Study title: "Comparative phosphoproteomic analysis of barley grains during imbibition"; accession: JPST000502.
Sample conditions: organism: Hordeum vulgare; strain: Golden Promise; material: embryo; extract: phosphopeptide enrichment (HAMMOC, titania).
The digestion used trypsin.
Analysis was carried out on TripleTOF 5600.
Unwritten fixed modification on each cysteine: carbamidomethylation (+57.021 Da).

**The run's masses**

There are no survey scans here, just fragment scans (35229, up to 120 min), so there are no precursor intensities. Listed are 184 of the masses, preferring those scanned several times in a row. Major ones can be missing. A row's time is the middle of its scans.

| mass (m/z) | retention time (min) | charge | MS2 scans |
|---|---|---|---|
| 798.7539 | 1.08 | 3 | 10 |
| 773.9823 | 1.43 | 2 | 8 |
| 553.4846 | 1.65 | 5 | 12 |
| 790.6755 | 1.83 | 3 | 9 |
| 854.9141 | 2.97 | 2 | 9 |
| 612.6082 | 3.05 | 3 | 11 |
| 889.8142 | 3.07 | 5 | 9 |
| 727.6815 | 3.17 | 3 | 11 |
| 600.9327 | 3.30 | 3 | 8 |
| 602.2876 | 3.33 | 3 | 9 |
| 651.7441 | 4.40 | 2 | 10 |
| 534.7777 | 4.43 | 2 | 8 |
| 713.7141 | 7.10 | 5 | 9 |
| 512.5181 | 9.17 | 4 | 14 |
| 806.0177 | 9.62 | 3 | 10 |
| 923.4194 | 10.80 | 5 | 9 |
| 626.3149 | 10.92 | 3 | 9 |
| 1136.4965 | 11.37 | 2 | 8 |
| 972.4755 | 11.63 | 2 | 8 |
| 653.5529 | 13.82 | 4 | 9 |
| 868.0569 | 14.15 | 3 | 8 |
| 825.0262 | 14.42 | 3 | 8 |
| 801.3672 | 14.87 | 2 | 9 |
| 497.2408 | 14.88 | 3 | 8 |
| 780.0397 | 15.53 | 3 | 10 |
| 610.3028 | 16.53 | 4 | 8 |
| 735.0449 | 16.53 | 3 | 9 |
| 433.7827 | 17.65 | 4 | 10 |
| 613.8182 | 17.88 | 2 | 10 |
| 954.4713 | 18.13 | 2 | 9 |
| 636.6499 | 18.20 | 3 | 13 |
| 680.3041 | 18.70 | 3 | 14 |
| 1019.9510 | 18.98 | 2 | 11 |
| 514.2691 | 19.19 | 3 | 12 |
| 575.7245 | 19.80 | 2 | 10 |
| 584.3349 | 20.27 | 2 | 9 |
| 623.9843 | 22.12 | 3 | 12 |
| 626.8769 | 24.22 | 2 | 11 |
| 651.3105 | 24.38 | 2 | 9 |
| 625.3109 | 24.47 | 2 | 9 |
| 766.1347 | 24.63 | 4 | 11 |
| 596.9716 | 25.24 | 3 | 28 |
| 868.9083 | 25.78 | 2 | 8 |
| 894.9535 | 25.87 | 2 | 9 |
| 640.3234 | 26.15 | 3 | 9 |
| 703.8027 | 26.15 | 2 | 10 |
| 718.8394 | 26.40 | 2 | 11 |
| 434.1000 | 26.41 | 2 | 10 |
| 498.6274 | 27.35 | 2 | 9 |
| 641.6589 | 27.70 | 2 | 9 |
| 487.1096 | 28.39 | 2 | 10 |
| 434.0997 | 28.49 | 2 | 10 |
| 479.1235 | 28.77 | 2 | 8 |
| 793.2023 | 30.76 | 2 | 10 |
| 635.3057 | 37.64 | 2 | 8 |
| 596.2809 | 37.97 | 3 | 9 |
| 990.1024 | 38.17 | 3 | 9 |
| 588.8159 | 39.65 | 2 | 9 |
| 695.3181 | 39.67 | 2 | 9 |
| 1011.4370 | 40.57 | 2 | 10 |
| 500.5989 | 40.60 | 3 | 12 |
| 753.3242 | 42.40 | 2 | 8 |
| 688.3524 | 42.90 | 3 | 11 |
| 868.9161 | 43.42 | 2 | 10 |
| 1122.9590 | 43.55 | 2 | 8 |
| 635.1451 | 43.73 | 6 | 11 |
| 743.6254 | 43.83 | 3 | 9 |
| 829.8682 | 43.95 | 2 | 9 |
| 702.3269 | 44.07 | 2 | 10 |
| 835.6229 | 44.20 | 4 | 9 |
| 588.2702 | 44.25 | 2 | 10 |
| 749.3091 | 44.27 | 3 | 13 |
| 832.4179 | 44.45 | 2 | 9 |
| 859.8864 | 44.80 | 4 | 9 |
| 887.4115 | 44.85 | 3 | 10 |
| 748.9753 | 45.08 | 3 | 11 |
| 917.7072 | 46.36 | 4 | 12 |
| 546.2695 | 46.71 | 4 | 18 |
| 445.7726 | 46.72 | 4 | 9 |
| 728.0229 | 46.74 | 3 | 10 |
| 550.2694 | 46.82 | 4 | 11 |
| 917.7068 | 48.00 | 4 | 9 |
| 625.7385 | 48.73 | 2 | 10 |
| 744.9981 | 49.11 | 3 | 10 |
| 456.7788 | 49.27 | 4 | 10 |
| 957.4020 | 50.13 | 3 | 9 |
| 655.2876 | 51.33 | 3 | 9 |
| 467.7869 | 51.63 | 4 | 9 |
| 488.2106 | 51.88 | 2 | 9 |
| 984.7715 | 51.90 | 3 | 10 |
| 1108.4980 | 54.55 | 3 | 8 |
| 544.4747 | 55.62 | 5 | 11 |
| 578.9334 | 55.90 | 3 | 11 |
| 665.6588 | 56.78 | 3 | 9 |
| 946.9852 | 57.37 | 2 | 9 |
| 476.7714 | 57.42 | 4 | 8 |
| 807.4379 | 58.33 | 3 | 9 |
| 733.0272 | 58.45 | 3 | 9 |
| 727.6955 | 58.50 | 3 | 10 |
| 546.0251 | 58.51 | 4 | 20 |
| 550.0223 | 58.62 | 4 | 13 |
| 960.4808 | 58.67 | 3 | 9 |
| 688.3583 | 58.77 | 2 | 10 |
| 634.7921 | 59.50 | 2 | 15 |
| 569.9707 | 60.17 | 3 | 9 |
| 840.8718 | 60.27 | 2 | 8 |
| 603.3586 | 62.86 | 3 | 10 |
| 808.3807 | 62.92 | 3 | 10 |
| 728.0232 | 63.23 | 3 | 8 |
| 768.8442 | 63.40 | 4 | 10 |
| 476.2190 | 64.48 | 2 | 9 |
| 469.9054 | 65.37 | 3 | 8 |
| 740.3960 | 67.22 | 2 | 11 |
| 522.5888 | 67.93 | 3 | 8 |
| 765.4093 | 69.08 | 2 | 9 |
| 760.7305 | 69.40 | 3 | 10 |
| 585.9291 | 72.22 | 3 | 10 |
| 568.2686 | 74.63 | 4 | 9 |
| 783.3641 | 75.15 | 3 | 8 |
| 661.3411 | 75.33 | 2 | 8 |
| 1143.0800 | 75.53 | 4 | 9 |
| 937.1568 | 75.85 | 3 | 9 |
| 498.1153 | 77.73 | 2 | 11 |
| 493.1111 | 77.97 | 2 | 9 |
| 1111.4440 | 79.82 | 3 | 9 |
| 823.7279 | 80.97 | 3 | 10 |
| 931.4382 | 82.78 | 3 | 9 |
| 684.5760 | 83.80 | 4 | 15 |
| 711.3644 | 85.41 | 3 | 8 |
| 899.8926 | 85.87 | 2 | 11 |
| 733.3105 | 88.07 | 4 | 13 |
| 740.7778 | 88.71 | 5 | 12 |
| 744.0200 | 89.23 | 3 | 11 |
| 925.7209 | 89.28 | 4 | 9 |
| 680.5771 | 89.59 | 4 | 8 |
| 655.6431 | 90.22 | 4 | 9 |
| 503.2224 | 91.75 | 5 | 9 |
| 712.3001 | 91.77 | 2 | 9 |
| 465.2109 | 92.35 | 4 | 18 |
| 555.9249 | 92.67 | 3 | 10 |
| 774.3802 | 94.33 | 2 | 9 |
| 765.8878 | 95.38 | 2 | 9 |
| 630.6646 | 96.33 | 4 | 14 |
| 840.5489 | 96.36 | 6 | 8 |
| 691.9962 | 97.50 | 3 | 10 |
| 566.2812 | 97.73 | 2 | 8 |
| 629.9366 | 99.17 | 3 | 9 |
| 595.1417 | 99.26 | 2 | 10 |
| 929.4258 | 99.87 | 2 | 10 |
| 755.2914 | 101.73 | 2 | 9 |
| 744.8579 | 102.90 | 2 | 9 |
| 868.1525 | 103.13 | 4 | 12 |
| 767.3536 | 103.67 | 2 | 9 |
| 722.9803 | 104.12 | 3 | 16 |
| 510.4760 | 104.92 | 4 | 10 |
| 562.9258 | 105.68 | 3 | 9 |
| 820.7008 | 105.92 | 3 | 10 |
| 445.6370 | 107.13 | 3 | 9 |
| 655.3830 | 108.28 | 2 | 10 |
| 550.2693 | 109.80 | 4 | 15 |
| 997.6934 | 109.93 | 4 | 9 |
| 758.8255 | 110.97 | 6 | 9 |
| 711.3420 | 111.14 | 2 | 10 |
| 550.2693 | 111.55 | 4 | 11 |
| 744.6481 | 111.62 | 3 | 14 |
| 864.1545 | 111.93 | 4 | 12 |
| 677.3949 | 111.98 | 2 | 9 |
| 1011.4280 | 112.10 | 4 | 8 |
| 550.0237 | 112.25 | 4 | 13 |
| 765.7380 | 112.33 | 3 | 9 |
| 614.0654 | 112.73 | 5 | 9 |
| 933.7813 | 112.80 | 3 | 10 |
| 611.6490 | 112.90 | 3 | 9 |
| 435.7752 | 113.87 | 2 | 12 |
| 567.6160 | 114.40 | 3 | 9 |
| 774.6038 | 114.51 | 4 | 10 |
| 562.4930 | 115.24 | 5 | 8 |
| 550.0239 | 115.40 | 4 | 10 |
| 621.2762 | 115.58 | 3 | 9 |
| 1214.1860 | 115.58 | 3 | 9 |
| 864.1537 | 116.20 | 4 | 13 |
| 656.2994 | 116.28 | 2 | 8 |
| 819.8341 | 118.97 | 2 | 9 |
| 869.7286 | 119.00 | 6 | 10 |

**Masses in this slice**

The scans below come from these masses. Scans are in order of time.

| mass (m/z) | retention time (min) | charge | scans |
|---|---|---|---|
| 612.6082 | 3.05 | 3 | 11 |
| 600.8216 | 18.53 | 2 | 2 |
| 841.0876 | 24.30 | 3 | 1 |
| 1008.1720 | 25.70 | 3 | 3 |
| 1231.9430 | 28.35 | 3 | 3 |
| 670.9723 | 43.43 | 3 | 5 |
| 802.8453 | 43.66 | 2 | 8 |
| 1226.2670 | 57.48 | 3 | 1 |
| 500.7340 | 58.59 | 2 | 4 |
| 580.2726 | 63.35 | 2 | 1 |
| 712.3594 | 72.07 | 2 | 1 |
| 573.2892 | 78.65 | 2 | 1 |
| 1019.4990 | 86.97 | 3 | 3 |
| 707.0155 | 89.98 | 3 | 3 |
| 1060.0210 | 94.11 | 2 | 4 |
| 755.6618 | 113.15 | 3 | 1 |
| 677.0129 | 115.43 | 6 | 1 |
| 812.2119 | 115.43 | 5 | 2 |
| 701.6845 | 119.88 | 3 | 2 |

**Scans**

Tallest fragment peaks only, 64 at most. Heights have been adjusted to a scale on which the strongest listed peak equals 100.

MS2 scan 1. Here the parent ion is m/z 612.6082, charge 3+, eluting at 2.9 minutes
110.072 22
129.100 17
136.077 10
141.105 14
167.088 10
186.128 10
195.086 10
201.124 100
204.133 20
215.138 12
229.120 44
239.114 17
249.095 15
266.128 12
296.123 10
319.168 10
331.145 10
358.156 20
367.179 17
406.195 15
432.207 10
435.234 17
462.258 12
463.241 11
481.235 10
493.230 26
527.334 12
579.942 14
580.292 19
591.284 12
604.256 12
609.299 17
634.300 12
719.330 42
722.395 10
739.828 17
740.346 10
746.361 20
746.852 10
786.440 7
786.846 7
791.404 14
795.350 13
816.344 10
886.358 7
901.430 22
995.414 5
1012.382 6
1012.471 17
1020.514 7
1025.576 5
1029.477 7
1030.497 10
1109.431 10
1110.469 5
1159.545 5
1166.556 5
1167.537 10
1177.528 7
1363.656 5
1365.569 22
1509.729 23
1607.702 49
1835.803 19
Likeliest peptide: DIEITHQIS[+79.9663]PESSDGK, very strong
Explained peaks:
ion	m/z
immonium H	110.072
y4-NH3²⁺	195.086
a2	201.124
y2	204.133
int IT	215.138
b2	229.120
int TH	239.114
int HQ	266.128
b3	358.156
y4	406.195
y5	493.230
parent-H3PO4³⁺	579.942
y6-H2O	604.256
y12-H3PO4²⁺	634.300
y7	719.330
y13²⁺	739.828
y14-H2O²⁺	795.350
y9-H3PO4	901.430
y10-H3PO4	1029.477
y10-H2O	1109.431
y11-H3PO4	1166.556
y12	1365.569
y14-H3PO4	1509.729
y14	1607.702
parent	1835.803

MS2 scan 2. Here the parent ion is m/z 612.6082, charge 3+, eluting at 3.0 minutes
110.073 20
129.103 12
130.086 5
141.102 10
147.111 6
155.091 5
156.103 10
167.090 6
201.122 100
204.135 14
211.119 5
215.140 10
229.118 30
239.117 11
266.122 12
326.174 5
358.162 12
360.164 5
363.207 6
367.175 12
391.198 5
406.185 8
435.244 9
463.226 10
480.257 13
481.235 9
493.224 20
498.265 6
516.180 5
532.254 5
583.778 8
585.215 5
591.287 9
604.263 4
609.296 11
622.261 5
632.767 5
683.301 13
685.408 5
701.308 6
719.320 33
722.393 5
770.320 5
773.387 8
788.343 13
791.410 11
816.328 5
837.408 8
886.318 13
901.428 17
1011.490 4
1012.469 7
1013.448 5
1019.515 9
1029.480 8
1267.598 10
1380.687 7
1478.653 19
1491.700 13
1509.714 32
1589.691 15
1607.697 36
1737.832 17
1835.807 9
Same precursor as scan 1 and at about the same time. The peaks in common include scan 1's b2, b3, y2, y5, y7 and y14.
Likeliest peptide: DIEITHQIS[+79.9663]PESSDGK, very strong
Explained peaks:
ion	m/z
immonium H	110.073
y1-H2O	129.103
y1-NH3	130.086
y1	147.111
a2	201.122
y2	204.135
int IT	215.140
b2	229.118
b3	358.162
y7²⁺	360.164
int THQ	367.175
int ITHQ	480.257
y5	493.224
y11-H3PO4²⁺	583.778
y6-H2O	604.263
y6	622.261
y11²⁺	632.767
y7-H2O	701.308
y7	719.320
y8-H3PO4	788.343
b7	837.408
y8	886.318
y9-H3PO4	901.428
b9-H3PO4	1019.515
y10-H3PO4	1029.480
y12-H3PO4	1267.598
y13-H3PO4	1380.687
y13	1478.653
y14-H3PO4	1509.714
y14-H2O	1589.691
y14	1607.697
parent	1835.807

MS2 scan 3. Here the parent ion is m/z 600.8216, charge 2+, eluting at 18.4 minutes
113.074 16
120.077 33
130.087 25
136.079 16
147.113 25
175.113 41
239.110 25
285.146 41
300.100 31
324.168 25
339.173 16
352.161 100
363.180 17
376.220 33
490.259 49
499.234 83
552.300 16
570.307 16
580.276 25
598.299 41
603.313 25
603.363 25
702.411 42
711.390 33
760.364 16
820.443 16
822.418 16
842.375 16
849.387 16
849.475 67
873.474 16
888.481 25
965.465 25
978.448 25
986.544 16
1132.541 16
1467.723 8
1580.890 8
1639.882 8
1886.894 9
Likeliest peptide: [+42.0106]-ATHFVLNTGAK, very strong
Explained peaks:
ion	m/z
y1-NH3	130.087
y1	147.113
a3	324.168
b3	352.161
y4	376.220
y5	490.259
b4	499.234
a5	570.307
b5-H2O	580.276
b5	598.299
y7	702.411
b6	711.390
y8	849.475
b9-H2O	965.465
y9	986.544

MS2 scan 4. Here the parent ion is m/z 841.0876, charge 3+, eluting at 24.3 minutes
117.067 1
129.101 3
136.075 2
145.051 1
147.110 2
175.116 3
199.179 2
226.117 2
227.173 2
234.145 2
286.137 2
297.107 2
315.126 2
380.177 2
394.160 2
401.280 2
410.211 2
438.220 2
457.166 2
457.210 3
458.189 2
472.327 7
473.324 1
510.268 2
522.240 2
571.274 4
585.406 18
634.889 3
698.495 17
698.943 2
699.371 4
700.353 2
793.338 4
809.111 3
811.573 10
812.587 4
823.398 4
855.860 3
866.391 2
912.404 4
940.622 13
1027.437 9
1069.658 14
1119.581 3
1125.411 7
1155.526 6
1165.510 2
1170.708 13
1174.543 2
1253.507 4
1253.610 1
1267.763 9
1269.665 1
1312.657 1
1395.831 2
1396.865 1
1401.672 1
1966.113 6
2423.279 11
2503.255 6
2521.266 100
Likeliest peptide: SGEGGS[+79.9663]PKETDKPTEELILALLR isolated at M+1, weak; else S[+79.9663]GEGGSPKETDKPTEELILALLR isolated at M+1, very weak
Explained peaks, assuming the first:
ion	m/z
a2	117.067
y1	175.116
int LI-CO	199.179
int LI	227.173
y3	401.280
b6-H3PO4	457.166
y4	472.327
int PKETD	571.274
y5	585.406
y6	698.495
y7	811.573
b10-H3PO4	912.404
y8	940.622
b11-H3PO4	1027.437
y9	1069.658
b11	1125.411
b12-H3PO4	1155.526
y10	1170.708
b12	1253.507
y11	1267.763
y12	1395.831
y17	1966.113

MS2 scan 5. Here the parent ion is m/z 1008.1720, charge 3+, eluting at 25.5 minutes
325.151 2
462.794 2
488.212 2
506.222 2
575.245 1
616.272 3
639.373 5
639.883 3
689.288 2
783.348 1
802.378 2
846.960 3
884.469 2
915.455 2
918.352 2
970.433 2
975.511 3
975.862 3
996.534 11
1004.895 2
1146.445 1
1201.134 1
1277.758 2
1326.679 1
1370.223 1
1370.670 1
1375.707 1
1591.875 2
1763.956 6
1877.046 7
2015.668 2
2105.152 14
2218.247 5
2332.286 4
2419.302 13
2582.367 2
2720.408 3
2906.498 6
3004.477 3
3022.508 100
Likeliest peptide: VS[+79.9663]SSYSNLLDLATGAADQGPAPAALGALRR, very weak; else VSS[+79.9663]SYSNLLDLATGAADQGPAPAALGALRR, very weak; else VSSS[+79.9663]YSNLLDLATGAADQGPAPAALGALRR, very weak; else VSSSYS[+79.9663]NLLDLATGAADQGPAPAALGALRR, very weak
Explained peaks, assuming the first:
ion	m/z
y9²⁺	462.794
b5-H3PO4	506.222
y13²⁺	639.373
y18²⁺	846.960
b8	918.352
parent-H3PO4³⁺	975.511
y21²⁺	996.534
y25-H2O²⁺	1201.134
y13	1277.758
y27-NH3²⁺	1326.679
y28-NH3²⁺	1370.223
b29-H3PO4²⁺	1375.707
y17	1591.875
y19	1763.956
y20	1877.046
y22	2105.152
y23	2218.247
y24	2332.286
y25	2419.302
y26	2582.367
parent	3022.508

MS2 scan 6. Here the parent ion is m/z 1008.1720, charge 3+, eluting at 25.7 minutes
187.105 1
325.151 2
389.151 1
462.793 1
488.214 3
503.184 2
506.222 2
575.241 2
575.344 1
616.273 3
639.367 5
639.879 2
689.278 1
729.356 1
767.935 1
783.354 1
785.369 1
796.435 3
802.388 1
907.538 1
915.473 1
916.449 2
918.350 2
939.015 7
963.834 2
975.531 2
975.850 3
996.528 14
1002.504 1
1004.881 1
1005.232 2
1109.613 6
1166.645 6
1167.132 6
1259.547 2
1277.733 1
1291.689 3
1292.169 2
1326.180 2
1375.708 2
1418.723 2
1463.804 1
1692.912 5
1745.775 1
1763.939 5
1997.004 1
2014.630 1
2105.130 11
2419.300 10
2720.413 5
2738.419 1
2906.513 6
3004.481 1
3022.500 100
Likeliest peptide: VSSS[+79.9663]YSNLLDLATGAADQGPAPAALGALRR, weak; else VSS[+79.9663]SYSNLLDLATGAADQGPAPAALGALRR, very weak
Explained peaks, assuming the first:
ion	m/z
b2	187.105
y9²⁺	462.793
b5-H3PO4	506.222
y12²⁺	575.344
y13²⁺	639.367
y16²⁺	767.935
y17²⁺	796.435
y9-NH3	907.538
b8	918.350
y20²⁺	939.015
parent-H3PO4³⁺	975.531
y21²⁺	996.528
parent-NH3³⁺	1002.504
y23²⁺	1109.613
y24²⁺	1166.645
b11	1259.547
y13	1277.733
y26²⁺	1291.689
y27-H3PO4²⁺	1326.180
b29-H3PO4²⁺	1375.708
y28²⁺	1418.723
y15	1463.804
y18	1692.912
b17	1745.775
y19	1763.939
y22	2105.130
y25	2419.300
y28-H3PO4	2738.419
parent	3022.500

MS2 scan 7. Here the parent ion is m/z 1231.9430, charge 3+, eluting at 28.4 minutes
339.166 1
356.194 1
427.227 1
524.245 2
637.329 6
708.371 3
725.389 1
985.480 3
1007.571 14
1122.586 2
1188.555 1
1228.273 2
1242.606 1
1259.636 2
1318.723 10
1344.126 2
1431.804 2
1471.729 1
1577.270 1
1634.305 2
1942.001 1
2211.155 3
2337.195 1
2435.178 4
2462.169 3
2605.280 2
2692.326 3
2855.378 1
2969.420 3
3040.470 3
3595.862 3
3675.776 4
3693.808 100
Likeliest peptide: QNLANLANYSGIGS[+79.9663]PTATSGHQLPVDPLYAQFLR, strong
Explained peaks:
ion	m/z
b3-NH3	339.166
b3	356.194
b4	427.227
b5-NH3	524.245
b6-NH3	637.329
b7-NH3	708.371
b7	725.389
b9-NH3	985.480
y8	1007.571
y9	1122.586
b23²⁺	1188.555
b12-NH3	1242.606
b12	1259.636
y11	1318.723
b26²⁺	1344.126
y12	1431.804
y28-H3PO4²⁺	1471.729
y29²⁺	1577.270
y30²⁺	1634.305
y17	1942.001
y20	2211.155
y22-H3PO4	2337.195
y22	2435.178
y24	2605.280
y25	2692.326
y26	2855.378
y27	2969.420
y28	3040.470
parent	3693.808

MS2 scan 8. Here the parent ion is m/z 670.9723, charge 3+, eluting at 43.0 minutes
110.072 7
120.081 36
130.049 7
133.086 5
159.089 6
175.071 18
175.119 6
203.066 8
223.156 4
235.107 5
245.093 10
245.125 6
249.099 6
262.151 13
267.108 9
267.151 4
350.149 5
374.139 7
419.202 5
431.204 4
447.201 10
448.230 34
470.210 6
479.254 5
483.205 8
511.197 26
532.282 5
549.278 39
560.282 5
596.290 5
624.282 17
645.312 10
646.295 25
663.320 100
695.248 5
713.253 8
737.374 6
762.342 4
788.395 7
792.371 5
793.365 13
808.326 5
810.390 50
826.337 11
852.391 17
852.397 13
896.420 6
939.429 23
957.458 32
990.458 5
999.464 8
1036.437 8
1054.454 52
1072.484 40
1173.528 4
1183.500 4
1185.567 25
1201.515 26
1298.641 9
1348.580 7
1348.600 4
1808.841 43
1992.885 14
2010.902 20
Likeliest peptide: DSPM[+15.9949]EHILDFFNTWSR, very strong
Explained peaks:
ion	m/z
immonium H	110.072
immonium F	120.081
immonium W	159.089
a2	175.071
y1	175.119
b2	203.066
int PM[+15.9949]	245.093
y2-NH3	245.125
int EH-H2O	249.099
y2	262.151
int EH	267.108
int PM[+15.9949]E	374.139
y3-NH3	431.204
y3	448.230
b8²⁺	470.210
int PM[+15.9949]EH	511.197
y4	549.278
int PM[+15.9949]EHI	624.282
y5-H2O	645.312
y5-NH3	646.295
y5	663.320
b6-H2O	695.248
b6	713.253
b7-CH4SO	762.342
y6-H2O	792.371
y6-NH3	793.365
b7-H2O	808.326
y6	810.390
b7	826.337
y14-NH3²⁺	896.420
b8	939.429
y7	957.458
b9-CH4SO	990.458
b9-H2O	1036.437
b9	1054.454
y8	1072.484
a10	1173.528
b10-H2O	1183.500
y9	1185.567
b10	1201.515
y10	1298.641
b11	1348.580
y14	1808.841
parent	2010.902

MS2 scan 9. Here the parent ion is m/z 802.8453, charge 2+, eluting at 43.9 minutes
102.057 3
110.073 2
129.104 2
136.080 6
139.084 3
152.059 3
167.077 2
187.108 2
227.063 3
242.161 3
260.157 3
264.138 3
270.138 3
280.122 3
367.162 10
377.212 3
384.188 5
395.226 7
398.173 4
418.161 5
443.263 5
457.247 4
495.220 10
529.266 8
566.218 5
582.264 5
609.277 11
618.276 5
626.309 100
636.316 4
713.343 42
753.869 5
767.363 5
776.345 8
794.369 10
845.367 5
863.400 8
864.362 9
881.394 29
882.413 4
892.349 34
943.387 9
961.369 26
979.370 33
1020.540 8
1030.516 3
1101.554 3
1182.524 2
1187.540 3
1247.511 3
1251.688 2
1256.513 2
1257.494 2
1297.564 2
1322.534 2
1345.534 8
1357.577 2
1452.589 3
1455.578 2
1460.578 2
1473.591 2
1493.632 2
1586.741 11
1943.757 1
Likeliest peptide: TGSGDS[+79.9663]PPISPPGDQI, strong
Explained peaks:
ion	m/z
y2	260.157
int PPGD	367.162
b5	418.161
int PPGDQ	495.220
y5	529.266
y6-NH3	609.277
y6	626.309
y7	713.343
parent-H3PO4²⁺	753.869
b9-H3PO4	794.369
b10-H3PO4	881.394
b9	892.349
b10-H2O	961.369
b10	979.370
y10	1020.540
y11	1187.540
b14	1345.534
b15-H2O	1455.578
b15	1473.591

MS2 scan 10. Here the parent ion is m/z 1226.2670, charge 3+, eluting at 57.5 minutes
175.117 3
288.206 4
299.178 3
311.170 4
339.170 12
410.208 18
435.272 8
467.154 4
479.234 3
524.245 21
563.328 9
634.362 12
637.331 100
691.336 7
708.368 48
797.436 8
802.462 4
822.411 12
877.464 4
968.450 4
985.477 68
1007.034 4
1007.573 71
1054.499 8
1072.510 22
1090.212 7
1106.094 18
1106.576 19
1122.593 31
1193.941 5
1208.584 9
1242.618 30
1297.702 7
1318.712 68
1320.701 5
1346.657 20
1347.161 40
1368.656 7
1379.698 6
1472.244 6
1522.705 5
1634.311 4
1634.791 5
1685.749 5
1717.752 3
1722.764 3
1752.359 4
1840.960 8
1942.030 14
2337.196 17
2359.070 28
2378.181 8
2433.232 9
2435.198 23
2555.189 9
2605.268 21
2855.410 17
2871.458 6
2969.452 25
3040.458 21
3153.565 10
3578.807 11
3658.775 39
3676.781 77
Against scan 7, the neutral mass is about 17.03 Da lighter. Recurring here: that scan's y11, y17, y22, y24, y26, y27, y28 and y30²⁺. Moved by the same mass: scan 7's b3 to 339.170, b4 to 410.208, b7 to 708.368, b12 to 1242.618.
Likeliest peptide: [-17.0265]-QNLANLANYSGIGS[+79.9663]PTATSGHQLPVDPLYAQFLR, very strong
Explained peaks:
ion	m/z
y1	175.117
y2	288.206
a3	311.170
b3	339.170
b4	410.208
y3	435.272
b5	524.245
y4	563.328
y5	634.362
b6	637.331
b7-NH3	691.336
b7	708.368
y6	797.436
b8	822.411
y15²⁺	877.464
b9-NH3	968.450
b9	985.477
y18²⁺	1007.034
y8	1007.573
b10-H2O	1054.499
b10	1072.510
y20²⁺	1106.094
y9	1122.593
b12	1242.618
y11	1318.712
y25²⁺	1346.657
y25²⁺ M+1	1347.161
b14-H3PO4	1368.656
y30²⁺	1634.311
b17-H2O	1717.752
y16	1840.960
y17	1942.030
y22-H3PO4	2337.196
b23	2359.070
y21	2378.181
y22	2435.198
b25	2555.189
y24	2605.268
y26	2855.410
y27-H3PO4	2871.458
y27	2969.452
y28	3040.458
y29	3153.565
parent	3676.781

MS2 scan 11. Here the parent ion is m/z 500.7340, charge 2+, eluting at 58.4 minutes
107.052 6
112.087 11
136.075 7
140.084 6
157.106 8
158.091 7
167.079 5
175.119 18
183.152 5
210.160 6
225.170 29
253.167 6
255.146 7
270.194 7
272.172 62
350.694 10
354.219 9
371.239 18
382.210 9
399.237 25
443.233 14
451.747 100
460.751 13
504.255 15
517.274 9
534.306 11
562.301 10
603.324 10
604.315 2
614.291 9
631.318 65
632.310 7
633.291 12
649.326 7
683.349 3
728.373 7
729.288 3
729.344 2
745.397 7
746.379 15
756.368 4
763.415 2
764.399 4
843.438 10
Likeliest peptide: RLEYS[+79.9663]PR, very strong
Explained peaks:
ion	m/z
immonium R-NH3	112.087
immonium Y	136.075
y1-NH3	158.091
y1	175.119
b2-NH3	253.167
y2-NH3	255.146
b2	270.194
y2	272.172
a3	371.239
b3-NH3	382.210
b3	399.237
parent-H3PO4²⁺	451.747
y4-H3PO4	504.255
a4	534.306
b4	562.301
b5-H3PO4	631.318
y5-H3PO4	633.291
b6-H3PO4	728.373
b5	729.288
y6-H3PO4	746.379

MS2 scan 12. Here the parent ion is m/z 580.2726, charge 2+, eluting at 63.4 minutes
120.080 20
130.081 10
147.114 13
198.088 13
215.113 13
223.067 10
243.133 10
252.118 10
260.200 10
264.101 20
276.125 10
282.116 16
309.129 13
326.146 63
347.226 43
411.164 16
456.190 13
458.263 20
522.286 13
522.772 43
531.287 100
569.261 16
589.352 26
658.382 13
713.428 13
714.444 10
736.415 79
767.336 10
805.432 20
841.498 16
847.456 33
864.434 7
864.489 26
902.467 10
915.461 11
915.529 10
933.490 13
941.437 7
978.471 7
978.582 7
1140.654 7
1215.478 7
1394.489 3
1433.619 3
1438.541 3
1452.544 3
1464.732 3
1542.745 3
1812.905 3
Likeliest peptide: T[+79.9663]NQFLESLK, very strong
Explained peaks:
ion	m/z
immonium F	120.080
y1	147.114
b2-H3PO4	198.088
int LE	243.133
y2	260.200
b3-H3PO4	326.146
y3	347.226
y4-H2O	458.263
parent-H3PO4²⁺	531.287
y5	589.352
y6	736.415
y7-NH3	847.456
y7	864.489
b8-H3PO4	915.461

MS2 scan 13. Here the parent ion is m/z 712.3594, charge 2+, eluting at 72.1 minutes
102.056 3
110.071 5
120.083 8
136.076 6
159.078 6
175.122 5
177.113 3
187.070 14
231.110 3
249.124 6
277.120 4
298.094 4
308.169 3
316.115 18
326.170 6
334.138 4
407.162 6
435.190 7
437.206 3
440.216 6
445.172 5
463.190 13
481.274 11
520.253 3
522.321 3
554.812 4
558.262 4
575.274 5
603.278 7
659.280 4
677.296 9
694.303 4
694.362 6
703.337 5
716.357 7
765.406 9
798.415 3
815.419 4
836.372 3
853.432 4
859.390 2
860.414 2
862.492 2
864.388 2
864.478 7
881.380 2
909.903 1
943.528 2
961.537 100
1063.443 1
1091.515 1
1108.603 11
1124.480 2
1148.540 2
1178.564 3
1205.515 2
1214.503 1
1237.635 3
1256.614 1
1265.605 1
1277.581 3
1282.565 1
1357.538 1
Likeliest peptide: GEEFPVENYIVK, very strong
Explained peaks:
ion	m/z
immonium E	102.056
immonium F	120.083
immonium Y	136.076
a2	159.078
b2	187.070
b3	316.115
int PVE	326.170
a4	435.190
int PVEN	440.216
b4-H2O	445.172
b4	463.190
y8²⁺	481.274
y4	522.321
y9²⁺	554.812
int PVENY	603.278
int PVENYI	716.357
y6	765.406
y7	864.478
y8-H2O	943.528
y8	961.537
y9	1108.603
y10	1237.635
b11	1277.581

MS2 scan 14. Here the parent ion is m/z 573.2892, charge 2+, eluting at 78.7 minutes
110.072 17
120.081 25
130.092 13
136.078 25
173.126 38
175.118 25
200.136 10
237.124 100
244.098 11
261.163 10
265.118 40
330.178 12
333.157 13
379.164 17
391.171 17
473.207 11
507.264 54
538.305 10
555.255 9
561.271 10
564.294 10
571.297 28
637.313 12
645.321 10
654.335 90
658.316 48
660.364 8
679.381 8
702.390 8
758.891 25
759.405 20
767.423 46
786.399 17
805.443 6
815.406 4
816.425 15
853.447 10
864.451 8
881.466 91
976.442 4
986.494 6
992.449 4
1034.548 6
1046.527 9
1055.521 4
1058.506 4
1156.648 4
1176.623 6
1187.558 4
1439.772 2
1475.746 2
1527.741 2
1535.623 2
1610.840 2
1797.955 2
Likeliest peptide: TYNLFGQFR, very strong
Explained peaks:
ion	m/z
immonium F	120.081
immonium Y	136.078
y1	175.118
a2	237.124
b2	265.118
int FGQ	333.157
b3	379.164
y4	507.264
parent-H2O²⁺	564.294
y5-NH3	637.313
y5	654.335
y6	767.423
y7-NH3	864.451
y7	881.466

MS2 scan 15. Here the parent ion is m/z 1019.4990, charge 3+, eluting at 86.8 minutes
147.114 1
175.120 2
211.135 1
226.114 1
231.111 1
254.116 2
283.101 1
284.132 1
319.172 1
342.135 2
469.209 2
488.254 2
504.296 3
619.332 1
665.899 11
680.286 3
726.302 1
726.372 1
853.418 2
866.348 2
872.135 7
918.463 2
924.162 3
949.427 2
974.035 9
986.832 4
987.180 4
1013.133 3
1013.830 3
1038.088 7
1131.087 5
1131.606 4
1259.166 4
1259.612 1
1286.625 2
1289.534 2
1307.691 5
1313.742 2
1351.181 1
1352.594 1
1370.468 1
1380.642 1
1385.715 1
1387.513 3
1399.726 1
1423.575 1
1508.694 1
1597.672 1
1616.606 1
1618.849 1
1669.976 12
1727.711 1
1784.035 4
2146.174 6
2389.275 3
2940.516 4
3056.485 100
Likeliest peptide: TSSS[+79.9663]PQQDAQYNPIEPILGPRPSPLQR, moderate; else TSS[+79.9663]SPQQDAQYNPIEPILGPRPSPLQR, very weak
Explained peaks, assuming the first:
ion	m/z
y1	175.120
int YNPI	488.254
y9²⁺	504.296
y12²⁺	665.899
y17²⁺	974.035
parent-H3PO4³⁺	986.832
parent-NH3³⁺	1013.830
y18²⁺	1038.088
y20²⁺	1131.087
y22²⁺	1259.166
b12-H3PO4	1289.534
y23²⁺	1307.691
b12-NH3	1370.468
y25-H3PO4²⁺	1385.715
b12	1387.513
b14	1597.672
y15	1669.976
y16	1784.035
y19	2146.174
y21	2389.275
parent	3056.485

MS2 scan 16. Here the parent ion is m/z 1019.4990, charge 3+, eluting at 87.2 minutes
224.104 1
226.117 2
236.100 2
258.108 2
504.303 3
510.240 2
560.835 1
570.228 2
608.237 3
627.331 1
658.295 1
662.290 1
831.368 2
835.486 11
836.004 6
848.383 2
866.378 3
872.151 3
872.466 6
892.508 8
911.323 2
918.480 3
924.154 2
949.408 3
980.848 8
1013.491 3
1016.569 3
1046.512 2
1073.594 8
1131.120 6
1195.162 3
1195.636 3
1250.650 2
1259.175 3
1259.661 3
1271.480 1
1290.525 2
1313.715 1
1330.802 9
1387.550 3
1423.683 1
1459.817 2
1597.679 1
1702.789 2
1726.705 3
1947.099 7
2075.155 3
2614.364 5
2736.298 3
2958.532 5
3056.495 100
Likeliest peptide: TSSS[+79.9663]PQQDAQYNPIEPILGPRPSPLQR, weak; else TS[+79.9663]SSPQQDAQYNPIEPILGPRPSPLQR, very weak; else TSS[+79.9663]SPQQDAQYNPIEPILGPRPSPLQR, very weak; else T[+79.9663]SSSPQQDAQYNPIEPILGPRPSPLQR, very weak
Explained peaks, assuming the first:
ion	m/z
b3-H2O	258.108
y9²⁺	504.303
y10²⁺	560.835
y15²⁺	835.486
y16²⁺	892.508
b8	911.323
parent-H2O³⁺	1013.491
y19²⁺	1073.594
y20²⁺	1131.120
y21²⁺	1195.162
y22-NH3²⁺	1250.650
y22²⁺	1259.175
y12	1330.802
b12	1387.550
y13	1459.817
b14	1597.679
b15	1726.705
y17	1947.099
y18	2075.155
y23	2614.364
b25-H2O	2736.298
parent	3056.495

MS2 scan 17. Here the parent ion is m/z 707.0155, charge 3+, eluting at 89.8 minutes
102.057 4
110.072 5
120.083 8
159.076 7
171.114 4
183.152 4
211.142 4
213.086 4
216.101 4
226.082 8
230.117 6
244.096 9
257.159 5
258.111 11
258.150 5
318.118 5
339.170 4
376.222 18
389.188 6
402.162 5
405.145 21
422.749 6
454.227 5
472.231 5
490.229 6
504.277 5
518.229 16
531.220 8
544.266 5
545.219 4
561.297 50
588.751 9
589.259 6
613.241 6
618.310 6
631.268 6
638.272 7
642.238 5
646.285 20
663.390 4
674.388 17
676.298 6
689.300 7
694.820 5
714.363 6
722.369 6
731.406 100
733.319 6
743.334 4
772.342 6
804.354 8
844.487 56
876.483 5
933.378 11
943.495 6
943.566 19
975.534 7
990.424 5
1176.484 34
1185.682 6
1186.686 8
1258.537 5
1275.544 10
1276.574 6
Likeliest peptide: DAAM[+15.9949]LQSAENEVLGLGQTQK, very strong
Explained peaks:
ion	m/z
a2	159.076
int LG	171.114
a3	230.117
y2-H2O	257.159
b3	258.111
y3	376.222
int M[+15.9949]LQ	389.188
int SAEN	402.162
b4	405.145
y8²⁺	422.749
b5-CH4SO	454.227
y4	504.277
b5	518.229
y5-NH3	544.266
y5	561.297
b6	646.285
y6	674.388
y7	731.406
b7	733.319
b8	804.354
y8	844.487
y9	943.566
b11	1176.484
b12-NH3	1258.537
b12	1275.544

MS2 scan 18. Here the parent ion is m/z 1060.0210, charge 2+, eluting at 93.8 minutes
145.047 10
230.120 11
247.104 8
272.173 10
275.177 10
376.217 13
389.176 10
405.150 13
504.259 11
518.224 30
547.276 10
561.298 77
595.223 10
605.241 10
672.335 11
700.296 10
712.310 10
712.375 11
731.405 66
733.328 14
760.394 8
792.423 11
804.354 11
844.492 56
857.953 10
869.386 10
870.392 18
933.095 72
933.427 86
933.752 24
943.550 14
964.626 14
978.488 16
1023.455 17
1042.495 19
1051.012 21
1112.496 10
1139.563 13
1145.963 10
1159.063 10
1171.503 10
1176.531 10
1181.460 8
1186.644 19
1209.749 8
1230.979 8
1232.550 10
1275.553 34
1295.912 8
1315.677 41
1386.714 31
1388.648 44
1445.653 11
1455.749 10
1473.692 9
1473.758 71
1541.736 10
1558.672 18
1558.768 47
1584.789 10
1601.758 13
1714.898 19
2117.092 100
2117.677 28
Same neutral mass as scan 17, in a different charge state, but 4 min later. Shared peaks include scan 17's b7, b8, b12, y3, y5, y7, y8 and y9.
Likeliest peptide: DAAM[+15.9949]LQSAENEVLGLGQTQK, very strong
Explained peaks:
ion	m/z
y2	275.177
y3	376.217
b4	405.150
b5	518.224
y5	561.298
y7	731.405
b7	733.328
b8	804.354
y8	844.492
y16²⁺	857.953
y9	943.550
parent-H2O²⁺	1051.012
y11	1186.644
b12	1275.553
y12	1315.677
y13	1386.714
b13	1388.648
b14	1445.653
y14-H2O	1455.749
y14	1473.758
b15-NH3	1541.736
b15	1558.768
y15-NH3	1584.789
y16	1714.898

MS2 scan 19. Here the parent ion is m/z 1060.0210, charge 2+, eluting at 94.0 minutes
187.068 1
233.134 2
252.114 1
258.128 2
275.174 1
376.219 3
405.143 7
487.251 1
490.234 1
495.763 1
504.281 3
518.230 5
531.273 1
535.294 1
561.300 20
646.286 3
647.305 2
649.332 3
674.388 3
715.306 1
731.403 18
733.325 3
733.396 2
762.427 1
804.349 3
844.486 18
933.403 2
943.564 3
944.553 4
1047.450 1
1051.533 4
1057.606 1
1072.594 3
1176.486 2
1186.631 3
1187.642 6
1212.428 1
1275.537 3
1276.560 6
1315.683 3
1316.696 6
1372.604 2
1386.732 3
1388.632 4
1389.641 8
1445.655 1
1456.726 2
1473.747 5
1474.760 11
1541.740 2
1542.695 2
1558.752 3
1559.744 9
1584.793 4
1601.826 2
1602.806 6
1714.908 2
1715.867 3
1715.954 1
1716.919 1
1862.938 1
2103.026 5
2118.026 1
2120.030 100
The same precursor as scan 18 and at about the same time. Recurring here: scan 18's y7, y8, y9, y11, y12, y13, y14 and y16.
Likeliest peptide: DAAM[+15.9949]LQSAENEVLGLGQTQK, very strong
Explained peaks:
ion	m/z
b2	187.068
y2	275.174
y3	376.219
b4	405.143
y4-NH3	487.251
a5	490.234
y4	504.281
b5	518.230
y5	561.300
b6	646.286
y12-H2O²⁺	649.332
y6	674.388
b7-H2O	715.306
y7	731.403
b7	733.325
b8	804.349
y8	844.486
b9	933.403
y9	943.564
b10	1047.450
y10	1072.594
b11	1176.486
y11	1186.631
b12	1275.537
y12	1315.683
y13	1386.732
b13	1388.632
b14	1445.655
y14-NH3	1456.726
y14	1473.747
b15-NH3	1541.740
b15	1558.752
y15-NH3	1584.793
y15	1601.826
y16	1714.908

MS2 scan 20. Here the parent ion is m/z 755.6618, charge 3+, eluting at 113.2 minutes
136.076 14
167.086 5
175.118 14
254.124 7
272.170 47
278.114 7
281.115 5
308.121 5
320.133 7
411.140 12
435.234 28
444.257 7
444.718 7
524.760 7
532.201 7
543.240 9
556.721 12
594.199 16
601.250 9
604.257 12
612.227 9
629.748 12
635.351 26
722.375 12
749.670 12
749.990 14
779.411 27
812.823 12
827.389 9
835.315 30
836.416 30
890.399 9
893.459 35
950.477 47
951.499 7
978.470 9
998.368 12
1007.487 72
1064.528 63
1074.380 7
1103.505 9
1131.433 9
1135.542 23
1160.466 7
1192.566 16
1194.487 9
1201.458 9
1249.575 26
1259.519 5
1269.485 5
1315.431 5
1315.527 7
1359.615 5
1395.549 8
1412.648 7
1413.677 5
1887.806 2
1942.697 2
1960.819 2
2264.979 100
Likeliest peptide: SRS[+79.9663]GSGPGSYGGAGGGGGGSSLYPR, weak; else S[+79.9663]RSGSGPGSYGGAGGGGGGSSLYPR, very weak; else SRSGS[+79.9663]GPGSYGGAGGGGGGSSLYPR, very weak
Explained peaks, assuming the first:
ion	m/z
immonium Y	136.076
y1	175.118
y2	272.170
int YGG	278.114
int GSY	308.121
b3	411.140
y3	435.234
b12-H2O²⁺	556.721
b6-H2O	594.199
b14²⁺	629.748
y5	635.351
y6	722.375
parent-H2O³⁺	749.670
parent-NH3³⁺	749.990
y7	779.411
y19²⁺	827.389
b9-H2O	835.315
y8	836.416
y21-H2O²⁺	890.399
y9	893.459
y10	950.477
b10-H2O	998.368
y11	1007.487
y12	1064.528
b13-H3PO4	1103.505
y13	1135.542
y14	1192.566
b13	1201.458
y15	1249.575
b15	1315.527
y16	1412.648

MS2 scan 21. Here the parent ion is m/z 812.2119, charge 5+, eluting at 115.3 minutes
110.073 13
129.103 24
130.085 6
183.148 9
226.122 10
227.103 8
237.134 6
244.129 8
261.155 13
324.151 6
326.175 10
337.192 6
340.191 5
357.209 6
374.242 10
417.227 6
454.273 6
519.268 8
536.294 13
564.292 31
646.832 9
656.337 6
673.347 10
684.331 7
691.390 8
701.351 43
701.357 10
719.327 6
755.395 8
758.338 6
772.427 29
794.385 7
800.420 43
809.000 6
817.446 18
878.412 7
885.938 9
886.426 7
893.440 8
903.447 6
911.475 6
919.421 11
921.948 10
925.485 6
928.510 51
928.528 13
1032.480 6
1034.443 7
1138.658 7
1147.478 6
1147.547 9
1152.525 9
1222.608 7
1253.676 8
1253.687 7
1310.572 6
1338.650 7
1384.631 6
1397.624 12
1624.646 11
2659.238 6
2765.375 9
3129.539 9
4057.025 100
Likeliest peptide: RPYFHVKPLDKPELENWHSYLDFIEREEDINK, strong
Explained peaks:
ion	m/z
immonium H	110.073
y1-H2O	129.103
y1-NH3	130.085
int PE	227.103
b2-NH3	237.134
y2-NH3	244.129
y2	261.155
y3-NH3	357.209
y3	374.242
b3	417.227
a4	536.294
b4	564.292
y10²⁺	646.832
b5-NH3	684.331
b11²⁺	691.390
b5	701.351
a6	772.427
b6	800.420
y14²⁺	885.938
y7-NH3	886.426
y7	903.447
b7-NH3	911.475
b15²⁺	925.485
b7	928.510
y8	1032.480
b9	1138.658
b10	1253.676
y21²⁺	1338.650
y21-NH3	2659.238
b22	2765.375
y25	3129.539
parent	4057.025

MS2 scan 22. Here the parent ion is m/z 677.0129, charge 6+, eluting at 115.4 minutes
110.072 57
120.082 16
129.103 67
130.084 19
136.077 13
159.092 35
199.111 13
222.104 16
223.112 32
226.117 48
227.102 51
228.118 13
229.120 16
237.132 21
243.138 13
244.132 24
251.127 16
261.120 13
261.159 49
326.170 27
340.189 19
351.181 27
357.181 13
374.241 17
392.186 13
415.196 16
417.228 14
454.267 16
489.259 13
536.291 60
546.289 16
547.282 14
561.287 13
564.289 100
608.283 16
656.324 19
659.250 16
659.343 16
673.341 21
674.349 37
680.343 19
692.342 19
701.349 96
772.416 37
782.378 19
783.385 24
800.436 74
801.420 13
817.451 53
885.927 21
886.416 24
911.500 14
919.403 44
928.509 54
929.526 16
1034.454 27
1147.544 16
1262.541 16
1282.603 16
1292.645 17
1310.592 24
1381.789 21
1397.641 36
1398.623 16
The same neutral mass as scan 21, at another charge and at about the same time. Shared peaks include that scan's b3, b4, b5, b6, b7, y2, y3 and y14²⁺.
Likeliest peptide: RPYFHVKPLDKPELENWHSYLDFIEREEDINK, strong
Explained peaks:
ion	m/z
immonium H	110.072
immonium F	120.082
y1-H2O	129.103
y1-NH3	130.084
immonium Y	136.077
immonium W	159.092
int PE	227.102
int LD	229.120
b2-NH3	237.132
y2-NH3	244.132
y2	261.159
int PLD	326.170
int PEL	340.189
b5²⁺	351.181
y3	374.241
int ERE	415.196
b3	417.228
int KPLD	454.267
y4	489.259
b4-H2O	546.289
b4	564.289
b5	701.349
int PYFHVK	772.416
b6-NH3	783.385
b6	800.436
y14²⁺	885.927
y7-NH3	886.416
b7-NH3	911.500
b7	928.509
y10	1292.645
b11	1381.789

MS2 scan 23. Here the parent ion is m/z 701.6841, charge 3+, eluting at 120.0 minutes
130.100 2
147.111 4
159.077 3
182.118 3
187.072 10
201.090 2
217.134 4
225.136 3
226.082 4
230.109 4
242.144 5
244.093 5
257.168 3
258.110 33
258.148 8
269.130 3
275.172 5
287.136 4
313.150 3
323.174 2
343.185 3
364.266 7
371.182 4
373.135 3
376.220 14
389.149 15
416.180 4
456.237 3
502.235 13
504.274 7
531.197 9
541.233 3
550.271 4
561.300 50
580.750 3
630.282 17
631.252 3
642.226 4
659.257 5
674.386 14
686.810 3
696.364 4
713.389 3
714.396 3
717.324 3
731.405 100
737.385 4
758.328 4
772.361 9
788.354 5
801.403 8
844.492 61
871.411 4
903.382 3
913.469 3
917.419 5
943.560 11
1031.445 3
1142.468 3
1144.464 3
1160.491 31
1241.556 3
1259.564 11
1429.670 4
Compared with scan 17, this peptide measures about 15.99 Da lighter. Recurring here: that scan's b3, y3, y4, y5, y6, y7, y8 and y9. Shifted by that mass: that scan's b4 to 389.149, b5 to 502.235, b7 to 717.324, b8 to 788.354, b11 to 1160.491.
Likeliest peptide: DAAMLQSAENEVLGLGQTQK, very strong
Explained peaks:
ion	m/z
y1	147.111
a2	159.077
b2	187.072
int EN-H2O	226.082
int EN	244.093
b3	258.110
y2-NH3	258.148
y2	275.172
int QSA	287.136
int ENE	373.135
y3	376.220
b4	389.149
int QSAE	416.180
b5	502.235
y4	504.274
y5	561.300
y6	674.386
y7-H2O	713.389
b7	717.324
y7	731.405
y14²⁺	737.385
b8	788.354
y15²⁺	801.403
y8	844.492
y9	943.560
b10	1031.445
b11-H2O	1142.468
b11	1160.491
b12-H2O	1241.556
b12	1259.564
b14	1429.670

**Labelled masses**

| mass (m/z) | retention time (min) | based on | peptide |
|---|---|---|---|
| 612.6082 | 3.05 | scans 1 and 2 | DIEITHQIS[+79.9663]PESSDGK |
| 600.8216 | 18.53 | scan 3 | [+42.0106]-ATHFVLNTGAK |
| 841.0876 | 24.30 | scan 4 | SGEGGS[+79.9663]PKETDKPTEELILALLR isolated at M+1 (site uncertain) |
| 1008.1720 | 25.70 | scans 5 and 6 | VSSS[+79.9663]YSNLLDLATGAADQGPAPAALGALRR (site uncertain) |
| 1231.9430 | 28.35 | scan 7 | QNLANLANYSGIGS[+79.9663]PTATSGHQLPVDPLYAQFLR |
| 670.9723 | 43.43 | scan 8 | DSPM[+15.9949]EHILDFFNTWSR |
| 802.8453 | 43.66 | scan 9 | TGSGDS[+79.9663]PPISPPGDQI |
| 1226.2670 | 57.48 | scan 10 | [-17.0265]-QNLANLANYSGIGS[+79.9663]PTATSGHQLPVDPLYAQFLR |
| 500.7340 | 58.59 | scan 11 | RLEYS[+79.9663]PR |
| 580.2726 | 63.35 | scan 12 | T[+79.9663]NQFLESLK |
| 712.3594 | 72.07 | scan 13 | GEEFPVENYIVK |
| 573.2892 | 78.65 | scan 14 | TYNLFGQFR |
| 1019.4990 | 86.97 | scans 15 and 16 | TSSS[+79.9663]PQQDAQYNPIEPILGPRPSPLQR (site uncertain) |
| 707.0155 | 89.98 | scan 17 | DAAM[+15.9949]LQSAENEVLGLGQTQK |
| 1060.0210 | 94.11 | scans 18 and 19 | DAAM[+15.9949]LQSAENEVLGLGQTQK |
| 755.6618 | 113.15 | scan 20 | SRS[+79.9663]GSGPGSYGGAGGGGGGSSLYPR (site uncertain) |
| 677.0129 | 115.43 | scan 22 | RPYFHVKPLDKPELENWHSYLDFIEREEDINK |
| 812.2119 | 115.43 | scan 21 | RPYFHVKPLDKPELENWHSYLDFIEREEDINK |
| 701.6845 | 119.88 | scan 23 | DAAMLQSAENEVLGLGQTQK |